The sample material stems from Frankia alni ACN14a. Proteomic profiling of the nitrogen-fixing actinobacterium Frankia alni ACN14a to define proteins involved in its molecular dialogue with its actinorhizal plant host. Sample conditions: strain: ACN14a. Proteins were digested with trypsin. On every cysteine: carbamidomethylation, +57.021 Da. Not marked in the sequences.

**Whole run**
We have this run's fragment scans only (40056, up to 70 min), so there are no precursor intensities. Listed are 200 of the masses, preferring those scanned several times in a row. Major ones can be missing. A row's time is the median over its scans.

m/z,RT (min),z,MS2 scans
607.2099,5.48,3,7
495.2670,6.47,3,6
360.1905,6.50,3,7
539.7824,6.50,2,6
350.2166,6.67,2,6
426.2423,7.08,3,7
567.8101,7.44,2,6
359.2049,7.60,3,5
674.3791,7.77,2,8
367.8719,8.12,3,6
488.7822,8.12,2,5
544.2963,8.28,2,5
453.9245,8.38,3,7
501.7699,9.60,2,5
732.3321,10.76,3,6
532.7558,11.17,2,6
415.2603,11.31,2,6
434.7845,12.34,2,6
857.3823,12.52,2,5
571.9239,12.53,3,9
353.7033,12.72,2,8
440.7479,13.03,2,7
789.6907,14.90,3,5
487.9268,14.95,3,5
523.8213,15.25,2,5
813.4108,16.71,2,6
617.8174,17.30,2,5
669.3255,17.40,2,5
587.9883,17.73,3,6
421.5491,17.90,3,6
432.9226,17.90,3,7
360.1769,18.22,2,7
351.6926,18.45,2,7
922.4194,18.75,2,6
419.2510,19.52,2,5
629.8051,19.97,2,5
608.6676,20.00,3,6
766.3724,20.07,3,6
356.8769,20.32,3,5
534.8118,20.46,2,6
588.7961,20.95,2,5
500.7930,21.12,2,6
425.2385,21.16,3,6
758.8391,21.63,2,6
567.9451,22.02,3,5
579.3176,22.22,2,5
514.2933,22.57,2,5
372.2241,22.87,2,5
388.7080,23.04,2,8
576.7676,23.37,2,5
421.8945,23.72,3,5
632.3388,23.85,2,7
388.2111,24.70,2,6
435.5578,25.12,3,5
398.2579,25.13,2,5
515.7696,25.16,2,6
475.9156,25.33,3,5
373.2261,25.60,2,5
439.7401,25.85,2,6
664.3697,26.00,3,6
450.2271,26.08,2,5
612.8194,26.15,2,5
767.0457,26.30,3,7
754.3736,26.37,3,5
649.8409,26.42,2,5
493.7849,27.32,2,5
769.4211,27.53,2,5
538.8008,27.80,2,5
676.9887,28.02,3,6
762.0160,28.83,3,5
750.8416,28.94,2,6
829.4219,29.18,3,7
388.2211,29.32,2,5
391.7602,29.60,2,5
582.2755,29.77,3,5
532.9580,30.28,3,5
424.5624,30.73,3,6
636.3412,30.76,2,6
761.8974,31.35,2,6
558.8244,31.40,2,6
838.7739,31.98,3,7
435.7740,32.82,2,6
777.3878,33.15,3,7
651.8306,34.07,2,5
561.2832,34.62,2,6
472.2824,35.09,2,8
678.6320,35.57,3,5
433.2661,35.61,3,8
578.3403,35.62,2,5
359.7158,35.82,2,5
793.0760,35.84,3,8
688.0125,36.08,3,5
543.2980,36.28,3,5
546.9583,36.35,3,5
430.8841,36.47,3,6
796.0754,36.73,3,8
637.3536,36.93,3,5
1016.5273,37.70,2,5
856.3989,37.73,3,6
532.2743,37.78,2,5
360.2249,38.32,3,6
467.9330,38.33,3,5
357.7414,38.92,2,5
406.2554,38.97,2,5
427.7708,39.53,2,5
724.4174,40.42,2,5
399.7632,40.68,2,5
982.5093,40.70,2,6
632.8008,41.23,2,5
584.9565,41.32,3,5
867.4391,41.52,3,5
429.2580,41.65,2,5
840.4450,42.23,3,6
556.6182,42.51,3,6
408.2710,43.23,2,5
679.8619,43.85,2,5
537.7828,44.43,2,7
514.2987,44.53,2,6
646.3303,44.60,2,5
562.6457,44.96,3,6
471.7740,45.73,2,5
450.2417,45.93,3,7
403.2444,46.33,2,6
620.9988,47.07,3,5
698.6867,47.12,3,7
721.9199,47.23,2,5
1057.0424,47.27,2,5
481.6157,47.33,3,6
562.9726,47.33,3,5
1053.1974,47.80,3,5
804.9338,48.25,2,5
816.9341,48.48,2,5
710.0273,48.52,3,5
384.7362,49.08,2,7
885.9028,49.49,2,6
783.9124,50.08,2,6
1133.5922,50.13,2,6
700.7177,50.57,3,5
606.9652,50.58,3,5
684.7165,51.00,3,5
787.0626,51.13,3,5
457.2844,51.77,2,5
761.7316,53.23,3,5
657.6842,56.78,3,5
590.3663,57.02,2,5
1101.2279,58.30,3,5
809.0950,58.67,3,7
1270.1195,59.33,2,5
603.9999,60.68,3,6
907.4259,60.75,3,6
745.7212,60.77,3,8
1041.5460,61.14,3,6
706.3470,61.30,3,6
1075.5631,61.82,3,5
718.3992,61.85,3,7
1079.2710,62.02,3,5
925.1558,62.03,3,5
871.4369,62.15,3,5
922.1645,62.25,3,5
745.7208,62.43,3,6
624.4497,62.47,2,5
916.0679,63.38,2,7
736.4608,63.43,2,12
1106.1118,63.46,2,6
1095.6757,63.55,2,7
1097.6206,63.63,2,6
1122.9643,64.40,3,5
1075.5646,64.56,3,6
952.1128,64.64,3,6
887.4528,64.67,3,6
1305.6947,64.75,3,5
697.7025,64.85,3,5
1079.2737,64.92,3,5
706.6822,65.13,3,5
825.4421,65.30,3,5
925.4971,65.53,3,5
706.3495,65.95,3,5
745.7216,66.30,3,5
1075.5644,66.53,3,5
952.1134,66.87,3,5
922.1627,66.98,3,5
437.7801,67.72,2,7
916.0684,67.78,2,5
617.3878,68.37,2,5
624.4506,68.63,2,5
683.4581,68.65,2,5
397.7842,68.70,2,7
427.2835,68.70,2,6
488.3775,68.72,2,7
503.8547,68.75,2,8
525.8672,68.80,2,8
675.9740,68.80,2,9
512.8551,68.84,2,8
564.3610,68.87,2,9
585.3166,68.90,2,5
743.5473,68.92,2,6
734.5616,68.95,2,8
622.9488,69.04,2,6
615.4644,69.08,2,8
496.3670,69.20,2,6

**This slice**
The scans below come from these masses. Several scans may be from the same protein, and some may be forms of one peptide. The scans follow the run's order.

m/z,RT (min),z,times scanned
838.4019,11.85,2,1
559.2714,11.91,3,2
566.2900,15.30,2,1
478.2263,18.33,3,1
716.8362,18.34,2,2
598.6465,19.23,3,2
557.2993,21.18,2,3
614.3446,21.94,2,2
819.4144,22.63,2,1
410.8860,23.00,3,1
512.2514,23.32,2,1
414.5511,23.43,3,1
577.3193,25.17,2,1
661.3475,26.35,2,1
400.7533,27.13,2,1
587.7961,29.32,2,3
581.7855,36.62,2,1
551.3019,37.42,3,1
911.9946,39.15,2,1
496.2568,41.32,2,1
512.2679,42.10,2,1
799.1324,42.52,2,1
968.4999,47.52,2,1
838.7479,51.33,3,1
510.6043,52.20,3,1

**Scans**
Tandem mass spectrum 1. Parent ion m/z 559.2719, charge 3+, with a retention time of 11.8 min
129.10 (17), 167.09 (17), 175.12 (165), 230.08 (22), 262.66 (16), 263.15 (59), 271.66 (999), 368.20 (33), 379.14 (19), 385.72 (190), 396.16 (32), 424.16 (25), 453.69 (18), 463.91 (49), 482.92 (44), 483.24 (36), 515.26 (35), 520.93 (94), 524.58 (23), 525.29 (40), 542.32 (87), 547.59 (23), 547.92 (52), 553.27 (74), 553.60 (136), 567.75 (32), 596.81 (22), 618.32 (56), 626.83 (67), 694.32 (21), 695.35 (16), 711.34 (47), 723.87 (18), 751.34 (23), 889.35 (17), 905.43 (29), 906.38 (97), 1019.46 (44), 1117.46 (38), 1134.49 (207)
Candidates:
#1 DNGHGGRPDLDPNRR (0.99)
Protein: Cell wall synthesis protein Wag31 (FRAAL2205, Q0RNN2)
Peaks accounted for: 175.12 [y1], 230.08 [b2], 263.15 [y4-NH3 2+], 271.66 [y4 2+], 368.20 [int. PNR], 385.72 [y6 2+], 396.16 [a4], 424.16 [b4], 453.69 [b9 2+], 463.91 [y12 3+], 482.92 [y13 3+], 483.24 [y8-NH3 2+], 520.93 [y14 3+], 525.29 [y4-NH3], 542.32 [y4], 553.27 [precursor-H2O 3+], 553.60 [precursor-NH3 3+], 567.75 [b11 2+], 618.32 [y11-NH3 2+], 626.83 [y11 2+], 723.87 [y13 2+], 751.34 [b14 2+], 889.35 [b9-NH3], 906.38 [b9], 1019.46 [b10], 1117.46 [b11-NH3], 1134.49 [b11]

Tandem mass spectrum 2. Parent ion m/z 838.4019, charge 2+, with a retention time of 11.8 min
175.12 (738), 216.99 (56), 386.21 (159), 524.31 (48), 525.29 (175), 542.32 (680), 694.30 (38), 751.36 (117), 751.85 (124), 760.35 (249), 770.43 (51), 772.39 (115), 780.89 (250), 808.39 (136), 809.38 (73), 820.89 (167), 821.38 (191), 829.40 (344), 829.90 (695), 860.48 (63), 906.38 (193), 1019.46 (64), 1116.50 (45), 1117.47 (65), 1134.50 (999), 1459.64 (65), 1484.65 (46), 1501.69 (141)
The same neutral mass as scan 1, at another charge and at about the same time. Recurring here: scan 1's b9, b10, b11, b14 2+, y1 and y4.
Candidates:
#1 DNGHGGRPDLDPNRR (0.90)
Protein: Cell wall synthesis protein Wag31 (FRAAL2205, Q0RNN2)
Peaks accounted for: 175.12 [y1], 524.31 [y4-H2O], 525.29 [y4-NH3], 542.32 [y4], 694.30 [b7], 751.36 [b14 2+], 770.43 [y6], 780.89 [y14 2+], 829.40 [precursor-H2O 2+], 829.90 [precursor-NH3 2+], 906.38 [b9], 1019.46 [b10], 1116.50 [b11-H2O], 1117.47 [b11-NH3], 1134.50 [b11], 1484.65 [b14-NH3], 1501.69 [b14]

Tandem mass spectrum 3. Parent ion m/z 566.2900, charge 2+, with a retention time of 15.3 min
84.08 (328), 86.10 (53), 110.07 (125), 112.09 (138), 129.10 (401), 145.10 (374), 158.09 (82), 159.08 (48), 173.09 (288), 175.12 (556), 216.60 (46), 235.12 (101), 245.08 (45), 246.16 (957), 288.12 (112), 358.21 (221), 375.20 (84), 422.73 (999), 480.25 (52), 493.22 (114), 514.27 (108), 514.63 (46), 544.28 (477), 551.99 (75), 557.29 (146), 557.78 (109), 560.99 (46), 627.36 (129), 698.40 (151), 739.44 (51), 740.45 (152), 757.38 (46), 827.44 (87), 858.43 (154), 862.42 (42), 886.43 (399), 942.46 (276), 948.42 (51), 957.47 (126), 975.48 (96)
Candidates:
#1 TADEALREAR (0.99)
Protein: Cell wall synthesis protein Wag31 (FRAAL2205, Q0RNN2)
Peaks accounted for: 86.10 [imm(L/I)], 112.09 [imm(R-NH3)], 145.10 [a2], 158.09 [y1-NH3], 173.09 [b2], 175.12 [y1], 245.08 [int. DE], 246.16 [y2], 288.12 [b3], 358.21 [y6 2+], 375.20 [y3], 422.73 [y7 2+], 480.25 [y8 2+], 514.27 [y4-NH3], 557.29 [precursor-H2O 2+], 557.78 [precursor-NH3 2+], 627.36 [y5-NH3], 698.40 [y6-NH3], 757.38 [b7], 827.44 [y7-NH3], 858.43 [a8], 886.43 [b8], 942.46 [y8-NH3], 957.47 [b9]

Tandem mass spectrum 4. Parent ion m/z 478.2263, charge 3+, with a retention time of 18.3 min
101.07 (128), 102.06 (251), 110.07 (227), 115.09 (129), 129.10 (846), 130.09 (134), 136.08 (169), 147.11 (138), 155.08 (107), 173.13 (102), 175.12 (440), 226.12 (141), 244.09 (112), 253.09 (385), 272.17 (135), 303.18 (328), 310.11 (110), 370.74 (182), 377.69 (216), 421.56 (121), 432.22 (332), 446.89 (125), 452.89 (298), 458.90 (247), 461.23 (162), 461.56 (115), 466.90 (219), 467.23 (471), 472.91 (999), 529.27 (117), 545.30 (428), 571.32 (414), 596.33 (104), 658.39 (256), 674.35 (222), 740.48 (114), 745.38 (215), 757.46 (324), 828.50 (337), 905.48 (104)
Candidates:
#1 AGSGQASEAEIEQR (0.90)
Protein: Cell wall synthesis protein Wag31 (FRAAL2205, Q0RNN2)
Peaks accounted for: 101.07 [a2], 102.06 [imm(E)], 175.12 [y1], 303.18 [y2], 432.22 [y3], 545.30 [y4], 674.35 [y5], 745.38 [y6]

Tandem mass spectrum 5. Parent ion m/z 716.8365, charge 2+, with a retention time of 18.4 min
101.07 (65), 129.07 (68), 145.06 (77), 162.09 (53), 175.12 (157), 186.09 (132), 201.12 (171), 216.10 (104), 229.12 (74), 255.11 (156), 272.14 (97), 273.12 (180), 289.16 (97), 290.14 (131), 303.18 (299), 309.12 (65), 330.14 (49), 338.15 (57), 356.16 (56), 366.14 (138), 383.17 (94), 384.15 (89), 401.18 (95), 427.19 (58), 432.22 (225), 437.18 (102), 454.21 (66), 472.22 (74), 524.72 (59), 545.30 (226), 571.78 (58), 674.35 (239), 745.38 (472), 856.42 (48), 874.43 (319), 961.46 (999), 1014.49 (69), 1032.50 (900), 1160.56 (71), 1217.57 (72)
The same neutral mass as scan 4, at another charge and at about the same time. The peaks in common include scan 4's y1, y2, y3, y4, y5 and y6.
Candidates:
#1 AGSGQASEAEIEQR (0.99)
Protein: Cell wall synthesis protein Wag31 (FRAAL2205, Q0RNN2)
Peaks accounted for: 101.07 [a2], 129.07 [b2], 145.06 [int. GS], 175.12 [y1], 186.09 [int. GQ], 216.10 [b3], 255.11 [b4-H2O], 273.12 [b4], 303.18 [y2], 330.14 [int. GSGQ], 383.17 [b5-H2O], 384.15 [b5-NH3], 401.18 [b5], 432.22 [y3], 454.21 [b6-H2O], 472.22 [b6], 545.30 [y4], 571.78 [y10-H2O 2+], 674.35 [y5], 745.38 [y6], 856.42 [y7-H2O], 874.43 [y7], 961.46 [y8], 1014.49 [y9-H2O], 1032.50 [y9], 1160.56 [y10], 1217.57 [y11]

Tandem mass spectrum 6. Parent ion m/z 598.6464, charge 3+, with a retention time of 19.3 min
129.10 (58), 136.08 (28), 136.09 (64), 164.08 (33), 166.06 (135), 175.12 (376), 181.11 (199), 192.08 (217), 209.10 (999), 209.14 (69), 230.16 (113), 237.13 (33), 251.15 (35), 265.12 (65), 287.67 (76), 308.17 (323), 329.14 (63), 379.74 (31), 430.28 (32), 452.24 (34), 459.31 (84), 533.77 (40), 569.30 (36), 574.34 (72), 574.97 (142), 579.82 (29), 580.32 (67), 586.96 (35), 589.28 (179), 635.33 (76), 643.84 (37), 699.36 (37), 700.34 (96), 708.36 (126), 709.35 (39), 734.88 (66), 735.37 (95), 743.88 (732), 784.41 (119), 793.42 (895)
Candidates:
#1 AHVAEQLGGLEDDKRR (0.99)
Protein: Cell wall synthesis protein Wag31 (FRAAL2205, Q0RNN2)
Peaks accounted for: 175.12 [y1], 181.11 [a2], 209.10 [b2], 209.14 [int. HV-CO], 230.16 [y3 2+], 237.13 [int. HV], 287.67 [y4 2+], 308.17 [b3], 329.14 [int. AEQ], 459.31 [y3], 574.34 [y4], 574.97 [y15 3+], 579.82 [y10 2+], 635.33 [y11-NH3 2+], 643.84 [y11 2+], 699.36 [y12-H2O 2+], 708.36 [y12 2+], 734.88 [y13-H2O 2+], 735.37 [y13-NH3 2+], 743.88 [y13 2+], 784.41 [y14-H2O 2+], 793.42 [y14 2+]

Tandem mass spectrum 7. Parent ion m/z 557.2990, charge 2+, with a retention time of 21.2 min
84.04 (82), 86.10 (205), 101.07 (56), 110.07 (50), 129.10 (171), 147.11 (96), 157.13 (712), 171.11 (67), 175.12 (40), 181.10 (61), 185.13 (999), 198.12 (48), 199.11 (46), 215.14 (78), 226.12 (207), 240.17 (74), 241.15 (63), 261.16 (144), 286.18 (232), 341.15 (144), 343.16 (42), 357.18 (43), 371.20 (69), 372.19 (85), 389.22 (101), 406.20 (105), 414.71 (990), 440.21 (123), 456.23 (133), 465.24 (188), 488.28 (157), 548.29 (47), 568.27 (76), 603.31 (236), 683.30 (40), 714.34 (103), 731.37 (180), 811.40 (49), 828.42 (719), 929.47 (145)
Candidates:
#1 ALTPQDVQNK (0.99)
Protein: Cell wall synthesis protein Wag31 (FRAAL2205, Q0RNN2)
Peaks accounted for: 84.04 [imm(Q-NH3)], 86.10 [imm(L/I)], 101.07 [imm(Q)], 129.10 [y1-H2O], 147.11 [y1], 157.13 [a2], 171.11 [int. TP-CO], 181.10 [int. TP-H2O], 185.13 [b2], 198.12 [int. PQ-CO], 199.11 [int. TP], 215.14 [int. LT], 226.12 [int. PQ], 261.16 [y2], 286.18 [b3], 341.15 [int. PQD], 343.16 [int. QDV], 357.18 [y6-H2O 2+], 371.20 [y3-H2O], 372.19 [y3-NH3], 389.22 [y3], 406.20 [y7-NH3 2+], 414.71 [y7 2+], 440.21 [int. PQDV], 456.23 [y8-H2O 2+], 465.24 [y8 2+], 488.28 [y4], 548.29 [precursor-H2O 2+], 568.27 [int. PQDVQ], 603.31 [y5], 714.34 [y6-NH3], 731.37 [y6], 811.40 [y7-NH3], 828.42 [y7], 929.47 [y8]

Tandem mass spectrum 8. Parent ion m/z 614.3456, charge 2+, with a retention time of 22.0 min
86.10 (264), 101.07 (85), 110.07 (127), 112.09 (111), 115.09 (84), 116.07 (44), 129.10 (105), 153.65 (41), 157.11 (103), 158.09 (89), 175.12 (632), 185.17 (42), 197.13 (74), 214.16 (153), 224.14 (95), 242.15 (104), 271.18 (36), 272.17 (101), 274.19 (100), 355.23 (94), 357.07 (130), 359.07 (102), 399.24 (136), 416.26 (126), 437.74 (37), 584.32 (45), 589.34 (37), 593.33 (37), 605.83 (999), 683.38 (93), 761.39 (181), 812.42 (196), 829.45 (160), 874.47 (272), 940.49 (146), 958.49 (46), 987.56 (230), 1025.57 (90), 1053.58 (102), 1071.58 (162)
Candidates:
#1 RLEGQVEQLR (0.99)
Protein: Cell wall synthesis protein Wag31 (FRAAL2205, Q0RNN2)
Peaks accounted for: 86.10 [imm(L/I)], 101.07 [imm(Q)], 112.09 [imm(R-NH3)], 157.11 [y1-H2O], 158.09 [y1-NH3], 175.12 [y1], 214.16 [int. QL-CO], 242.15 [int. QL], 271.18 [y2-NH3], 399.24 [b3], 416.26 [y3], 584.32 [b5], 605.83 [precursor-NH3 2+], 683.38 [b6], 812.42 [b7], 829.45 [y7], 940.49 [b8], 958.49 [y8], 1025.57 [a9], 1053.58 [b9], 1071.58 [y9]

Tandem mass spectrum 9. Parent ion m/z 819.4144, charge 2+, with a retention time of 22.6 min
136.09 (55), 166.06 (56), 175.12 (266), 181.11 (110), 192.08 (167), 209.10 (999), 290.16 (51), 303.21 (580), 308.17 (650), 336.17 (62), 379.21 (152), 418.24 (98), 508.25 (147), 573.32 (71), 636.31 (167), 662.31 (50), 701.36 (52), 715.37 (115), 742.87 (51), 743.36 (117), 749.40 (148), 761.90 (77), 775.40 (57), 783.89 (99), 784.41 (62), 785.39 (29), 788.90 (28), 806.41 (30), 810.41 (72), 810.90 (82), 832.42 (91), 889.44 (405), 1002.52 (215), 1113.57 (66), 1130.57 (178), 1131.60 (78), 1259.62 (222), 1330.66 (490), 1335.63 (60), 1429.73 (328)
Against scan 6, this peptide measures about 156.10 Da lighter. The peaks in common include that scan's b2, b3 and y1. Shifted by that mass, divided by the ion's charge: scan 6's y3 to 303.21 (y2 here), y4 to 418.24 (y3 here), y14 2+ to 715.37 (y13 2+ here).
Candidates:
#1 AHVAEQLGGLEDDKR (0.99)
Protein: Cell wall synthesis protein Wag31 (FRAAL2205, Q0RNN2)
Peaks accounted for: 175.12 [y1], 181.11 [a2], 209.10 [b2], 290.16 [b3-H2O], 303.21 [y2], 308.17 [b3], 379.21 [b4], 418.24 [y3], 508.25 [b5], 636.31 [b6], 662.31 [y5], 715.37 [y13 2+], 749.40 [b7], 775.40 [y6], 783.89 [y14 2+], 806.41 [b8], 810.41 [precursor-H2O 2+], 810.90 [precursor-NH3 2+], 832.42 [y7], 889.44 [y8], 1002.52 [y9], 1130.57 [y10], 1259.62 [y11], 1330.66 [y12], 1335.63 [b13], 1429.73 [y13]

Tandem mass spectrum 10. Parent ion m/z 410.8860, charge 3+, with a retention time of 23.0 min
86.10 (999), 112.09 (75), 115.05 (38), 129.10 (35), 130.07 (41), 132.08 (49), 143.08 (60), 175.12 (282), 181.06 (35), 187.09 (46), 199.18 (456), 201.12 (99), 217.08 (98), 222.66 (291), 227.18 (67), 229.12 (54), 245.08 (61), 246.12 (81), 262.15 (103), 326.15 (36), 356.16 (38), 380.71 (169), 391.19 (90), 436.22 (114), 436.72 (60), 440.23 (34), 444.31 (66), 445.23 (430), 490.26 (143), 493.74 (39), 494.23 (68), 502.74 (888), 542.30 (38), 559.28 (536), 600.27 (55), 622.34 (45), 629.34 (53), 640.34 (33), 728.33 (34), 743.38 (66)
Candidates:
#1 LLDENSDLRR (0.99)
Protein: Cell wall synthesis protein Wag31 (FRAAL2205, Q0RNN2)
Peaks accounted for: 86.10 [imm(L/I)], 112.09 [imm(R-NH3)], 175.12 [y1], 199.18 [a2], 201.12 [int. LD-CO], 217.08 [int. DE-CO], 222.66 [y3 2+], 227.18 [b2], 229.12 [int. LD], 245.08 [int. DE], 380.71 [y6 2+], 436.22 [y7-H2O 2+], 436.72 [y7-NH3 2+], 444.31 [y3], 445.23 [y7 2+], 493.74 [y8-H2O 2+], 494.23 [y8-NH3 2+], 502.74 [y8 2+], 542.30 [y4-NH3], 559.28 [y9 2+], 629.34 [y5-NH3], 743.38 [y6-NH3]

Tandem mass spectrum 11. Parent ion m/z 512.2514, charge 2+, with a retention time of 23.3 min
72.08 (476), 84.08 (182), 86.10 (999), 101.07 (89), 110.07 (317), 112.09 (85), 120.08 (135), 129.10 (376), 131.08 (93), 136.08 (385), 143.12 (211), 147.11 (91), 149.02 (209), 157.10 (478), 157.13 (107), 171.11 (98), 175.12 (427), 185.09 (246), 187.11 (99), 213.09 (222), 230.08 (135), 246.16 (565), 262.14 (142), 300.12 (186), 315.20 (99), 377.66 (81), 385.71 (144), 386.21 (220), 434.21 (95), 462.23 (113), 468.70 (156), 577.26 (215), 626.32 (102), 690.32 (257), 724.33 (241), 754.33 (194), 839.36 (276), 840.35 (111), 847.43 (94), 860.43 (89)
Candidates:
#1 VGLGM[Oxidation]M[Oxidation]VER (0.90)
Protein: Ribonuclease D (Partial match) (FRAAL2098, Q0RNY8)
Peaks accounted for: 72.08 [imm(V)], 86.10 [imm(L/I)], 112.09 [imm(R-NH3)], 129.10 [a2], 157.10 [b2], 175.12 [y1], 377.66 [y6 2+], 434.21 [y7 2+], 690.32 [y6-CH4SO], 754.33 [y6], 860.43 [y8-CH4SO]
Another precursor seems to contribute: SPDFDTDAR/2 at m/z 512.22, with 185.09 [b2], 246.16 [y2], 300.12 [b3], 462.23 [y4], 577.26 [y5], 724.33 [y6], 839.36 [y7]

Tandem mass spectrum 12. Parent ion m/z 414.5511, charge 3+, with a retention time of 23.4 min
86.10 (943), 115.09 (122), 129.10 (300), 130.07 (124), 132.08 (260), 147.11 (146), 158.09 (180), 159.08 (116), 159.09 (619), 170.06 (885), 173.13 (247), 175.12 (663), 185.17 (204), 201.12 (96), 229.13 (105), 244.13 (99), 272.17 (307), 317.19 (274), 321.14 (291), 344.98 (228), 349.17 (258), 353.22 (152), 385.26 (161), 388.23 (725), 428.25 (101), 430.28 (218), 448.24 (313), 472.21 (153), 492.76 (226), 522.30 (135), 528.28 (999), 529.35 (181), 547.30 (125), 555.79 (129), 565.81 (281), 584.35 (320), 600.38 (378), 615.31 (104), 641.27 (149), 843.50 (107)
Candidates:
#1 WAERDPVAAAR (0.99)
Protein: Ribonuclease D (Partial match) (FRAAL2098, Q0RNY8)
Peaks accounted for: 158.09 [y1-NH3], 159.09 [imm(W)], 175.12 [y1], 229.13 [y2-NH3], 317.19 [y3], 321.14 [b5-NH3 2+], 388.23 [y4], 428.25 [y8 2+], 472.21 [int. AERD], 492.76 [y9 2+], 528.28 [y10 2+], 584.35 [y6], 641.27 [b5-NH3]
Another precursor seems to contribute: LSAEDKAVIAAR/3 at m/z 415.24, with 201.12 [b2], 430.28 [y4], 529.35 [y5], 600.38 [y6], 843.50 [y8]

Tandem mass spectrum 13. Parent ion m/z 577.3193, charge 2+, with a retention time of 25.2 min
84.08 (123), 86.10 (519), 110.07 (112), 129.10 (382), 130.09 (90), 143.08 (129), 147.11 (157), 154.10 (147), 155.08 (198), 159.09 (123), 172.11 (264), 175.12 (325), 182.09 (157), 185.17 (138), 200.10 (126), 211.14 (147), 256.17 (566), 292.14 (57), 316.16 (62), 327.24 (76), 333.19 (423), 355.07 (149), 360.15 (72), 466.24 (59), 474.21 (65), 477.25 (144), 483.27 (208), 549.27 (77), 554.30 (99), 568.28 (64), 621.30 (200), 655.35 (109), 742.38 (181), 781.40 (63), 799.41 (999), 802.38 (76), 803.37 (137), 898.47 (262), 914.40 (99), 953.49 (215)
Candidates:
#1 AALVGSTAPGGPR (0.99)
Protein: PD-(D/E)XK endonuclease-like domain-containing protein (FRAAL2865, Q0RLU5)
Peaks accounted for: 86.10 [imm(L/I)], 143.08 [b2], 155.08 [int. PG], 175.12 [y1], 256.17 [b3], 466.24 [y5-NH3], 483.27 [y5], 554.30 [y6], 655.35 [y7], 742.38 [y8], 781.40 [y9-H2O], 799.41 [y9], 898.47 [y10]

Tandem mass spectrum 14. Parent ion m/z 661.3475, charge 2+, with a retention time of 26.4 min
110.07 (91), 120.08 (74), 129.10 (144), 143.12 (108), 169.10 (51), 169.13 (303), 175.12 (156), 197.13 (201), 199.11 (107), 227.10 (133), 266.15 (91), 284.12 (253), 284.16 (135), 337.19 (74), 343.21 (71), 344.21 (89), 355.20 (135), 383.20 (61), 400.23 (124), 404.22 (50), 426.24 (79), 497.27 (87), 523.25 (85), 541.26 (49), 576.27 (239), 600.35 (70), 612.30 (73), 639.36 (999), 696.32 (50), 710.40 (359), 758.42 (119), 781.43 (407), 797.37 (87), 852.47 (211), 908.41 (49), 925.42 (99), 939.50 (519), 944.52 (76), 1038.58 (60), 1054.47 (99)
Candidates:
#1 DAPVSAAAPAAPAGR (0.99)
Protein: PD-(D/E)XK endonuclease-like domain-containing protein (FRAAL2865, Q0RLU5)
Peaks accounted for: 169.10 [int. AP], 169.13 [int. PV-CO], 175.12 [y1], 197.13 [int. PV], 266.15 [int. PVS-H2O], 284.12 [b3], 284.16 [int. PVS], 337.19 [int. PAAP], 400.23 [y4], 426.24 [int. PVSAA], 497.27 [int. PVSAAA], 523.25 [b6-H2O], 541.26 [b6], 612.30 [b7], 639.36 [y7], 710.40 [y8], 781.43 [y9], 852.47 [y10], 939.50 [y11], 1038.58 [y12]
Another precursor seems to contribute: GLPEQTYEAGEK/2 at m/z 661.32, with 404.22 [y4], 696.32 [y6], 797.37 [y7], 925.42 [y8], 1054.47 [y9]

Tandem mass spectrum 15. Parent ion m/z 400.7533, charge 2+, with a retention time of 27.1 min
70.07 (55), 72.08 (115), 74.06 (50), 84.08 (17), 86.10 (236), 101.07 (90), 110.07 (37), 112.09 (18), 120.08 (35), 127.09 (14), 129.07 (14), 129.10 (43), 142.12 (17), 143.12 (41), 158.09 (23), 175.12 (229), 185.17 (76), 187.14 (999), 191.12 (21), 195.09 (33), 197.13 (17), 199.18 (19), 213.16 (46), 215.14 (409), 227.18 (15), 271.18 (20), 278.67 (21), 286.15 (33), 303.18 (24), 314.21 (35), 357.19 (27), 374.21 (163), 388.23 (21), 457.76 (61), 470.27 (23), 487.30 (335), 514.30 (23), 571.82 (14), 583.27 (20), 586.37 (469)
Candidates:
#1 TLVLAQR (0.99)
Protein: Cell wall synthesis protein Wag31 (FRAAL2205, Q0RNN2)
Peaks accounted for: 72.08 [imm(V)], 74.06 [a1], 86.10 [imm(L/I)], 101.07 [imm(Q)], 112.09 [imm(R-NH3)], 158.09 [y1-NH3], 175.12 [y1], 185.17 [int. LV-CO], 187.14 [a2], 197.13 [b2-H2O], 213.16 [int. LV], 215.14 [b2], 286.15 [y2-NH3], 303.18 [y2], 314.21 [b3], 357.19 [y3-NH3], 374.21 [y3], 470.27 [y4-NH3], 487.30 [y4], 586.37 [y5]

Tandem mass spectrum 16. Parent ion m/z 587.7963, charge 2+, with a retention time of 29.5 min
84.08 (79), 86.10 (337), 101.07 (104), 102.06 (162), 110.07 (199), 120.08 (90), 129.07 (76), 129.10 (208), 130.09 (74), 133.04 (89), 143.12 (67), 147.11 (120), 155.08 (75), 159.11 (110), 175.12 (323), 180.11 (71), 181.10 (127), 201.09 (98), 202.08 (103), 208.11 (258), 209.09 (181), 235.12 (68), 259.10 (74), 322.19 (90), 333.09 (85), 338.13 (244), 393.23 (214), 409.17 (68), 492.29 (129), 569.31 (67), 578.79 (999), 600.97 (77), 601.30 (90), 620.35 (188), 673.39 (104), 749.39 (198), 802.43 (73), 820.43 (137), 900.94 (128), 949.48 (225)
Candidates:
#1 QPEAEQVAFR (0.99)
Protein: ATP synthase subunit c (atpE, Q0RDA9)
Peaks accounted for: 101.07 [a1], 102.06 [imm(E)], 120.08 [imm(F)], 175.12 [y1], 201.09 [int. EA], 208.11 [b2-H2O], 209.09 [b2-NH3], 322.19 [y2], 338.13 [b3-NH3], 393.23 [y3], 409.17 [b4-NH3], 492.29 [y4], 578.79 [precursor-H2O 2+], 620.35 [y5], 749.39 [y6], 802.43 [y7-H2O], 820.43 [y7], 949.48 [y8]

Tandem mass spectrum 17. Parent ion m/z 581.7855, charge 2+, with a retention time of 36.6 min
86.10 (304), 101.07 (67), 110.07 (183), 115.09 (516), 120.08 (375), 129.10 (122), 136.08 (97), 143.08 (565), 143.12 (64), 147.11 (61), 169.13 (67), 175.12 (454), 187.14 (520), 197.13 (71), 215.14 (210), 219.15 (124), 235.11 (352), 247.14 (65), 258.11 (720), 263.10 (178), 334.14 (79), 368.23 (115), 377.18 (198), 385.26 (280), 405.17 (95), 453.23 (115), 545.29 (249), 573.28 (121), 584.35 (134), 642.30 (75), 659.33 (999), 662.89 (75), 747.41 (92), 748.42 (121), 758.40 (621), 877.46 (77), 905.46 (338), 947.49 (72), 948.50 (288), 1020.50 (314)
Candidates:
#1 AADFVNCPLR (0.99)
Protein: PD-(D/E)XK endonuclease-like domain-containing protein (FRAAL2865, Q0RLU5)
Peaks accounted for: 86.10 [imm(L/I)], 115.09 [a2], 120.08 [imm(F)], 143.08 [b2], 175.12 [y1], 219.15 [int. FV-CO], 235.11 [int. DF-CO], 247.14 [int. FV], 258.11 [b3], 263.10 [int. DF], 334.14 [int. ADF], 368.23 [y3-NH3], 377.18 [a4], 385.26 [y3], 405.17 [b4], 453.23 [y7 2+], 545.29 [y4], 642.30 [y5-NH3], 659.33 [y5], 758.40 [y6], 905.46 [y7], 1020.50 [y8]

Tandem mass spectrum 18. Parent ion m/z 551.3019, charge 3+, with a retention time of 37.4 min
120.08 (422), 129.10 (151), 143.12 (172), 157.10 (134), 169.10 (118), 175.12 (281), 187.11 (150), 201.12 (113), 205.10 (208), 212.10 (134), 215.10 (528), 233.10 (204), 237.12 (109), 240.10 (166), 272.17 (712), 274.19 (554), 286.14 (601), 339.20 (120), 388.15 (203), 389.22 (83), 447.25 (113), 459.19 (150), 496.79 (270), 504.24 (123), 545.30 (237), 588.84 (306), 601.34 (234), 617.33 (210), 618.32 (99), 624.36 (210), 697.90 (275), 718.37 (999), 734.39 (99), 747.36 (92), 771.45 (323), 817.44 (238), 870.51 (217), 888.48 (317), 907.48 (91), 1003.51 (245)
Candidates:
#1 QEFAAIVAAPPREPR (0.99)
Protein: Ribonuclease D (Partial match) (FRAAL2098, Q0RNY8)
Peaks accounted for: 120.08 [imm(F)], 175.12 [y1], 240.10 [b2-H2O], 272.17 [y2], 339.20 [int. VAAP], 388.15 [b3-NH3], 447.25 [y8 2+], 459.19 [b4-NH3], 496.79 [y9 2+], 545.30 [precursor-H2O 3+], 588.84 [y11 2+], 624.36 [y12 2+], 697.90 [y13 2+], 734.39 [y6-NH3]
Another precursor seems to contribute: VDAVTLDDVR/2 at m/z 551.79, with 215.10 [b2], 274.19 [y2], 286.14 [b3], 389.22 [y3], 504.24 [y4], 617.33 [y5], 718.37 [y6], 817.44 [y7], 888.48 [y8], 1003.51 [y9]

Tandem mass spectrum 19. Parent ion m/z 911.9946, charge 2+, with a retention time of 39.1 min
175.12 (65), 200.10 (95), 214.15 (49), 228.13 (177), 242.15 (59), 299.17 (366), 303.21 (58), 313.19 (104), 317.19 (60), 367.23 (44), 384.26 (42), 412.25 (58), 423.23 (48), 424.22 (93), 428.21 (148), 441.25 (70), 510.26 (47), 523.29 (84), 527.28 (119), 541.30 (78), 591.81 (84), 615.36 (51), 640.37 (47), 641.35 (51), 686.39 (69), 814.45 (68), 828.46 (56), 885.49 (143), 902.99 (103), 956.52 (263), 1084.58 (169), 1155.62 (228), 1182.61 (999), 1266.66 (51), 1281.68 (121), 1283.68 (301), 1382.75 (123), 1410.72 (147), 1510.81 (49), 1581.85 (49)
Candidates:
#1 QLAQVQAQAAQAAQVAAR (0.99)
Protein: Cell wall synthesis protein Wag31 (FRAAL2205, Q0RNN2)
Peaks accounted for: 175.12 [y1], 200.10 [int. AQ], 214.15 [a2], 242.15 [b2], 313.19 [b3], 317.19 [y3], 423.23 [b4-H2O], 424.22 [b4-NH3], 441.25 [b4], 523.29 [b5-NH3], 615.36 [y6], 686.39 [y7], 814.45 [y8], 885.49 [y9], 902.99 [precursor-H2O 2+], 956.52 [y10], 1084.58 [y11], 1155.62 [y12], 1266.66 [y13-NH3], 1283.68 [y13], 1382.75 [y14], 1510.81 [y15], 1581.85 [y16]
Another precursor seems to contribute: INAIEVPEGAGPELEKR/2 at m/z 911.50, with 228.13 [b2], 299.17 [b3], 303.21 [y2], 412.25 [b4], 541.30 [b5], 640.37 [b6], 828.46 [y7], 1182.61 [y11], 1281.68 [y12], 1410.72 [y13]

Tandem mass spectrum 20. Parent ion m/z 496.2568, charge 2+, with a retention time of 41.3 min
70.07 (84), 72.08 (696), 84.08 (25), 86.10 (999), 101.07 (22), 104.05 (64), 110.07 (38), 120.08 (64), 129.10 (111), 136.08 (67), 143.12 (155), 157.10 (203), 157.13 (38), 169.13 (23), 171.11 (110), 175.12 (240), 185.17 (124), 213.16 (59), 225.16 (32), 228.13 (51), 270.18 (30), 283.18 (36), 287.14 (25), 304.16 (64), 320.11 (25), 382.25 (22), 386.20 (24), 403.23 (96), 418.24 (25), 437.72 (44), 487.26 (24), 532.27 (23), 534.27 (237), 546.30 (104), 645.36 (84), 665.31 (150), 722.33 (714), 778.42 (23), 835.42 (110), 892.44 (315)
Relative to scan 11, this peptide measures about 31.99 Da lighter. Shared peaks include scan 11's b2 and y1. Moved by the same mass: that scan's y6 to 722.33.
Candidates:
#1 VGLGMMVER (0.99)
Protein: Ribonuclease D (Partial match) (FRAAL2098, Q0RNY8)
Peaks accounted for: 72.08 [imm(V)], 86.10 [imm(L/I)], 104.05 [imm(M)], 129.10 [a2], 143.12 [int. GL-CO], 157.10 [b2], 171.11 [int. GL], 175.12 [y1], 228.13 [int. GLG], 270.18 [b3], 287.14 [y2-NH3], 304.16 [y2], 320.11 [int. GMM], 386.20 [y3-NH3], 403.23 [y3], 437.72 [y8-H2O 2+], 487.26 [precursor-H2O 2+], 534.27 [y4], 665.31 [y5], 722.33 [y6], 835.42 [y7], 892.44 [y8]

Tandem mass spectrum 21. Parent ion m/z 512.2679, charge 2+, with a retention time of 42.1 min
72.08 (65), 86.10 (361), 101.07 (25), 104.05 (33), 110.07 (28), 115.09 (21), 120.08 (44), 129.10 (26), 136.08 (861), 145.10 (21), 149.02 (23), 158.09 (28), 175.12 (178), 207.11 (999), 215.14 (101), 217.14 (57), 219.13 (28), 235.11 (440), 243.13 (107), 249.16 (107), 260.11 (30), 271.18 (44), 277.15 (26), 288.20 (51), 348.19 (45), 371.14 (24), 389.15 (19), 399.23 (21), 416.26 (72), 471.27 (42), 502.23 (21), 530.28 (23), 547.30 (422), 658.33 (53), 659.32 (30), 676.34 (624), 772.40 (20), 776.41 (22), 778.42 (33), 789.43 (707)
Candidates:
#1 AYLEMQLR (0.99)
Protein: Cell wall synthesis protein Wag31 (FRAAL2205, Q0RNN2)
Peaks accounted for: 86.10 [imm(L/I)], 101.07 [imm(Q)], 104.05 [imm(M)], 136.08 [imm(Y)], 158.09 [y1-NH3], 175.12 [y1], 207.11 [a2], 215.14 [int. LE-CO], 235.11 [b2], 243.13 [int. LE], 249.16 [int. YL-CO], 260.11 [int. MQ], 271.18 [y2-NH3], 277.15 [int. YL], 288.20 [y2], 348.19 [b3], 371.14 [int. EMQ-H2O], 389.15 [int. EMQ], 399.23 [y3-NH3], 416.26 [y3], 502.23 [int. LEMQ], 530.28 [y4-NH3], 547.30 [y4], 658.33 [y5-H2O], 659.32 [y5-NH3], 676.34 [y5], 772.40 [y6-NH3], 789.43 [y6]

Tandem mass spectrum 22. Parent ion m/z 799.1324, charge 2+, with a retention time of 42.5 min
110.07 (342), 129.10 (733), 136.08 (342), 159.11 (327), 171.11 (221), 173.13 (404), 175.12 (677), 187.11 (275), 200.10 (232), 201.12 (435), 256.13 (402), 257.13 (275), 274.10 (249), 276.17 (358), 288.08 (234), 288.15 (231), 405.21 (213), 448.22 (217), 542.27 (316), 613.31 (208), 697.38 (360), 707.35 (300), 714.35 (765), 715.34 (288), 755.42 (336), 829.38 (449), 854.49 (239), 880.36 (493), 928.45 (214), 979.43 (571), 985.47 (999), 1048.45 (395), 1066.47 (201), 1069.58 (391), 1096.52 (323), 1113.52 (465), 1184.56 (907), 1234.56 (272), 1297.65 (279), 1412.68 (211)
Candidates: unassigned

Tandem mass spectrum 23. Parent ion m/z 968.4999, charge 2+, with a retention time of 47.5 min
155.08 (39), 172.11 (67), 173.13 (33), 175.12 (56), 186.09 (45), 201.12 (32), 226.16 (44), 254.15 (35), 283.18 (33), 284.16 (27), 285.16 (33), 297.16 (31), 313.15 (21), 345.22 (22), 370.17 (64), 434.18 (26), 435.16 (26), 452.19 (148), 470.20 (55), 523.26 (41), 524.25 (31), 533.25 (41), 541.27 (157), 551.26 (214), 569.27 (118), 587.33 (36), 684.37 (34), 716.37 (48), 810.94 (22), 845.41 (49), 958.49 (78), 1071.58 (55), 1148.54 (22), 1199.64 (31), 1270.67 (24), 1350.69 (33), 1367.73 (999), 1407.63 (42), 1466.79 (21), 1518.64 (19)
Candidates:
#1 SGGGGPGVPAQILEENQGLR (0.99)
Protein: Cell wall synthesis protein Wag31 (FRAAL2205, Q0RNN2)
Peaks accounted for: 155.08 [int. GP], 175.12 [y1], 186.09 [int. QG], 254.15 [int. PGV], 297.16 [int. PAQ], 345.22 [y3], 452.19 [b7-H2O], 470.20 [b7], 541.27 [a8], 551.26 [b8-H2O], 569.27 [b8], 587.33 [y5], 684.37 [y12 2+], 716.37 [y6], 810.94 [y15 2+], 845.41 [y7], 958.49 [y8], 1071.58 [y9], 1199.64 [y10], 1270.67 [y11], 1350.69 [y12-NH3], 1367.73 [y12], 1466.79 [y13]

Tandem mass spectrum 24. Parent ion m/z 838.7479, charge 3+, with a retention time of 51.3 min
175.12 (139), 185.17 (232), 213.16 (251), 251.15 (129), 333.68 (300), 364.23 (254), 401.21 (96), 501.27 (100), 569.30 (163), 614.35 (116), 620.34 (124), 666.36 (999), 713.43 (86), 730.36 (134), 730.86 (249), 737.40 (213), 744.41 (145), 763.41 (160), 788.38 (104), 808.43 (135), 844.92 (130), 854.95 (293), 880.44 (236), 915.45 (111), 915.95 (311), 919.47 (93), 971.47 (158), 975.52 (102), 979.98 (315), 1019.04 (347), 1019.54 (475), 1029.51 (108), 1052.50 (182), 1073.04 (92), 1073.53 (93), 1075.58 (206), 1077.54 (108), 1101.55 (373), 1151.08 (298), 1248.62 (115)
Candidates:
#1 AALSSALVDPEPDPVDEAAPPAPER (0.99)
Protein: Ribonuclease D (Partial match) (FRAAL2098, Q0RNY8)
Peaks accounted for: 175.12 [y1], 333.68 [y6 2+], 401.21 [y3], 501.27 [b6], 569.30 [y5], 614.35 [b7], 666.36 [y6], 713.43 [b8], 730.86 [y14 2+], 737.40 [y7], 808.43 [y8], 1052.50 [y10], 1248.62 [y12]

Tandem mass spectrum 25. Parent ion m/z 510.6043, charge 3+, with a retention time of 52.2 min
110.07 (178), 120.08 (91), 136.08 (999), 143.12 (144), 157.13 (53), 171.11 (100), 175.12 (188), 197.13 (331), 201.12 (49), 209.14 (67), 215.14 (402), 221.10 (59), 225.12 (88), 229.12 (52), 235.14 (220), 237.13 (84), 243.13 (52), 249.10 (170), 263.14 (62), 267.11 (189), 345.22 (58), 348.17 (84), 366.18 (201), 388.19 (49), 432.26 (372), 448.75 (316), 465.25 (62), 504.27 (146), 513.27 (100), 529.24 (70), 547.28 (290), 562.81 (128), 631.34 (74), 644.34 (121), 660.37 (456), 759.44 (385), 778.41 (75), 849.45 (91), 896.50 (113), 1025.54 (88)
Candidates:
#1 ELYVEHVLDSGLR (0.99)
Protein: PD-(D/E)XK endonuclease-like domain-containing protein (FRAAL2865, Q0RLU5)
Peaks accounted for: 110.07 [imm(H)], 136.08 [imm(Y)], 143.12 [int. GL-CO], 171.11 [int. GL], 175.12 [y1], 201.12 [int. VE-CO], 209.14 [int. HV-CO], 215.14 [a2], 225.12 [b2-H2O], 229.12 [int. VE], 235.14 [int. YV-CO], 237.13 [int. HV], 243.13 [b2], 249.10 [int. EH-H2O], 263.14 [int. YV], 267.11 [int. EH], 345.22 [y3], 348.17 [int. VEH-H2O], 366.18 [int. VEH], 388.19 [b3-H2O], 432.26 [y4], 448.75 [y8 2+], 465.25 [int. VEHV], 504.27 [y9-H2O 2+], 513.27 [y9 2+], 529.24 [int. YVEH], 547.28 [y5], 562.81 [y10 2+], 644.34 [y11 2+], 660.37 [y6], 759.44 [y7], 896.50 [y8], 1025.54 [y9]

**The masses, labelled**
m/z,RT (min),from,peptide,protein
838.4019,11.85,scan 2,DNGHGGRPDLDPNRR,Cell wall synthesis protein Wag31 (Q0RNN2)
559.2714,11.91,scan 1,DNGHGGRPDLDPNRR,Cell wall synthesis protein Wag31 (Q0RNN2)
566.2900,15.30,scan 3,TADEALREAR,Cell wall synthesis protein Wag31 (Q0RNN2)
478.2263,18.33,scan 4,AGSGQASEAEIEQR,Cell wall synthesis protein Wag31 (Q0RNN2)
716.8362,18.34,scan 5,AGSGQASEAEIEQR,Cell wall synthesis protein Wag31 (Q0RNN2)
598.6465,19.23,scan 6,AHVAEQLGGLEDDKRR,Cell wall synthesis protein Wag31 (Q0RNN2)
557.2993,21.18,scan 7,ALTPQDVQNK,Cell wall synthesis protein Wag31 (Q0RNN2)
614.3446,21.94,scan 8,RLEGQVEQLR,Cell wall synthesis protein Wag31 (Q0RNN2)
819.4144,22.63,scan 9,AHVAEQLGGLEDDKR,Cell wall synthesis protein Wag31 (Q0RNN2)
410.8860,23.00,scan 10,LLDENSDLRR,Cell wall synthesis protein Wag31 (Q0RNN2)
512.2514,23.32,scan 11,VGLGM[Oxidation]M[Oxidation]VER,Ribonuclease D (Partial match) (Q0RNY8)
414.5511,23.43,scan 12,WAERDPVAAAR,Ribonuclease D (Partial match) (Q0RNY8)
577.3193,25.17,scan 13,AALVGSTAPGGPR,PD-(D/E)XK endonuclease-like domain-containing protein (Q0RLU5)
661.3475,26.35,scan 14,DAPVSAAAPAAPAGR,PD-(D/E)XK endonuclease-like domain-containing protein (Q0RLU5)
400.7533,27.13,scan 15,TLVLAQR,Cell wall synthesis protein Wag31 (Q0RNN2)
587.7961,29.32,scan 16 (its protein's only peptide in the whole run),QPEAEQVAFR,atpE (rests on one peptide)
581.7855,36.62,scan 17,AADFVNCPLR,PD-(D/E)XK endonuclease-like domain-containing protein (Q0RLU5)
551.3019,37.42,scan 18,QEFAAIVAAPPREPR,Ribonuclease D (Partial match) (Q0RNY8)
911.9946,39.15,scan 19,QLAQVQAQAAQAAQVAAR,Cell wall synthesis protein Wag31 (Q0RNN2)
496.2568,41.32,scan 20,VGLGMMVER,Ribonuclease D (Partial match) (Q0RNY8)
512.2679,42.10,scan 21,AYLEMQLR,Cell wall synthesis protein Wag31 (Q0RNN2)
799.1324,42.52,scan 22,no label,-
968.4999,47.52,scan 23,SGGGGPGVPAQILEENQGLR,Cell wall synthesis protein Wag31 (Q0RNN2)
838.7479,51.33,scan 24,AALSSALVDPEPDPVDEAAPPAPER,Ribonuclease D (Partial match) (Q0RNY8)
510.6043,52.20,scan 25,ELYVEHVLDSGLR,PD-(D/E)XK endonuclease-like domain-containing protein (Q0RLU5)

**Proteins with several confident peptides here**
- Scans 1, 2, 3, 4, 5, 6, 7, 8, 9, 10, 15, 19, 21 and 23: 12 peptides of Cell wall synthesis protein Wag31 (FRAAL2205, Q0RNN2). These scans cover residues 2-11, 41-50, 58-77, 86-103, 142-155, 159-175, 198-222, 234-241 and 305-319 of its 327 residues.
- Scans 11, 12, 18, 20 and 24: 4 peptides of Ribonuclease D (Partial match) (FRAAL2098, Q0RNY8). These scans cover residues 153-161, 218-232, 345-355 and 418-442 of its 545 residues.
- Scans 13, 14, 17 and 25: 4 peptides of PD-(D/E)XK endonuclease-like domain-containing protein (FRAAL2865, Q0RLU5). These scans cover residues 14-41, 56-65 and 165-177 of its 328 residues.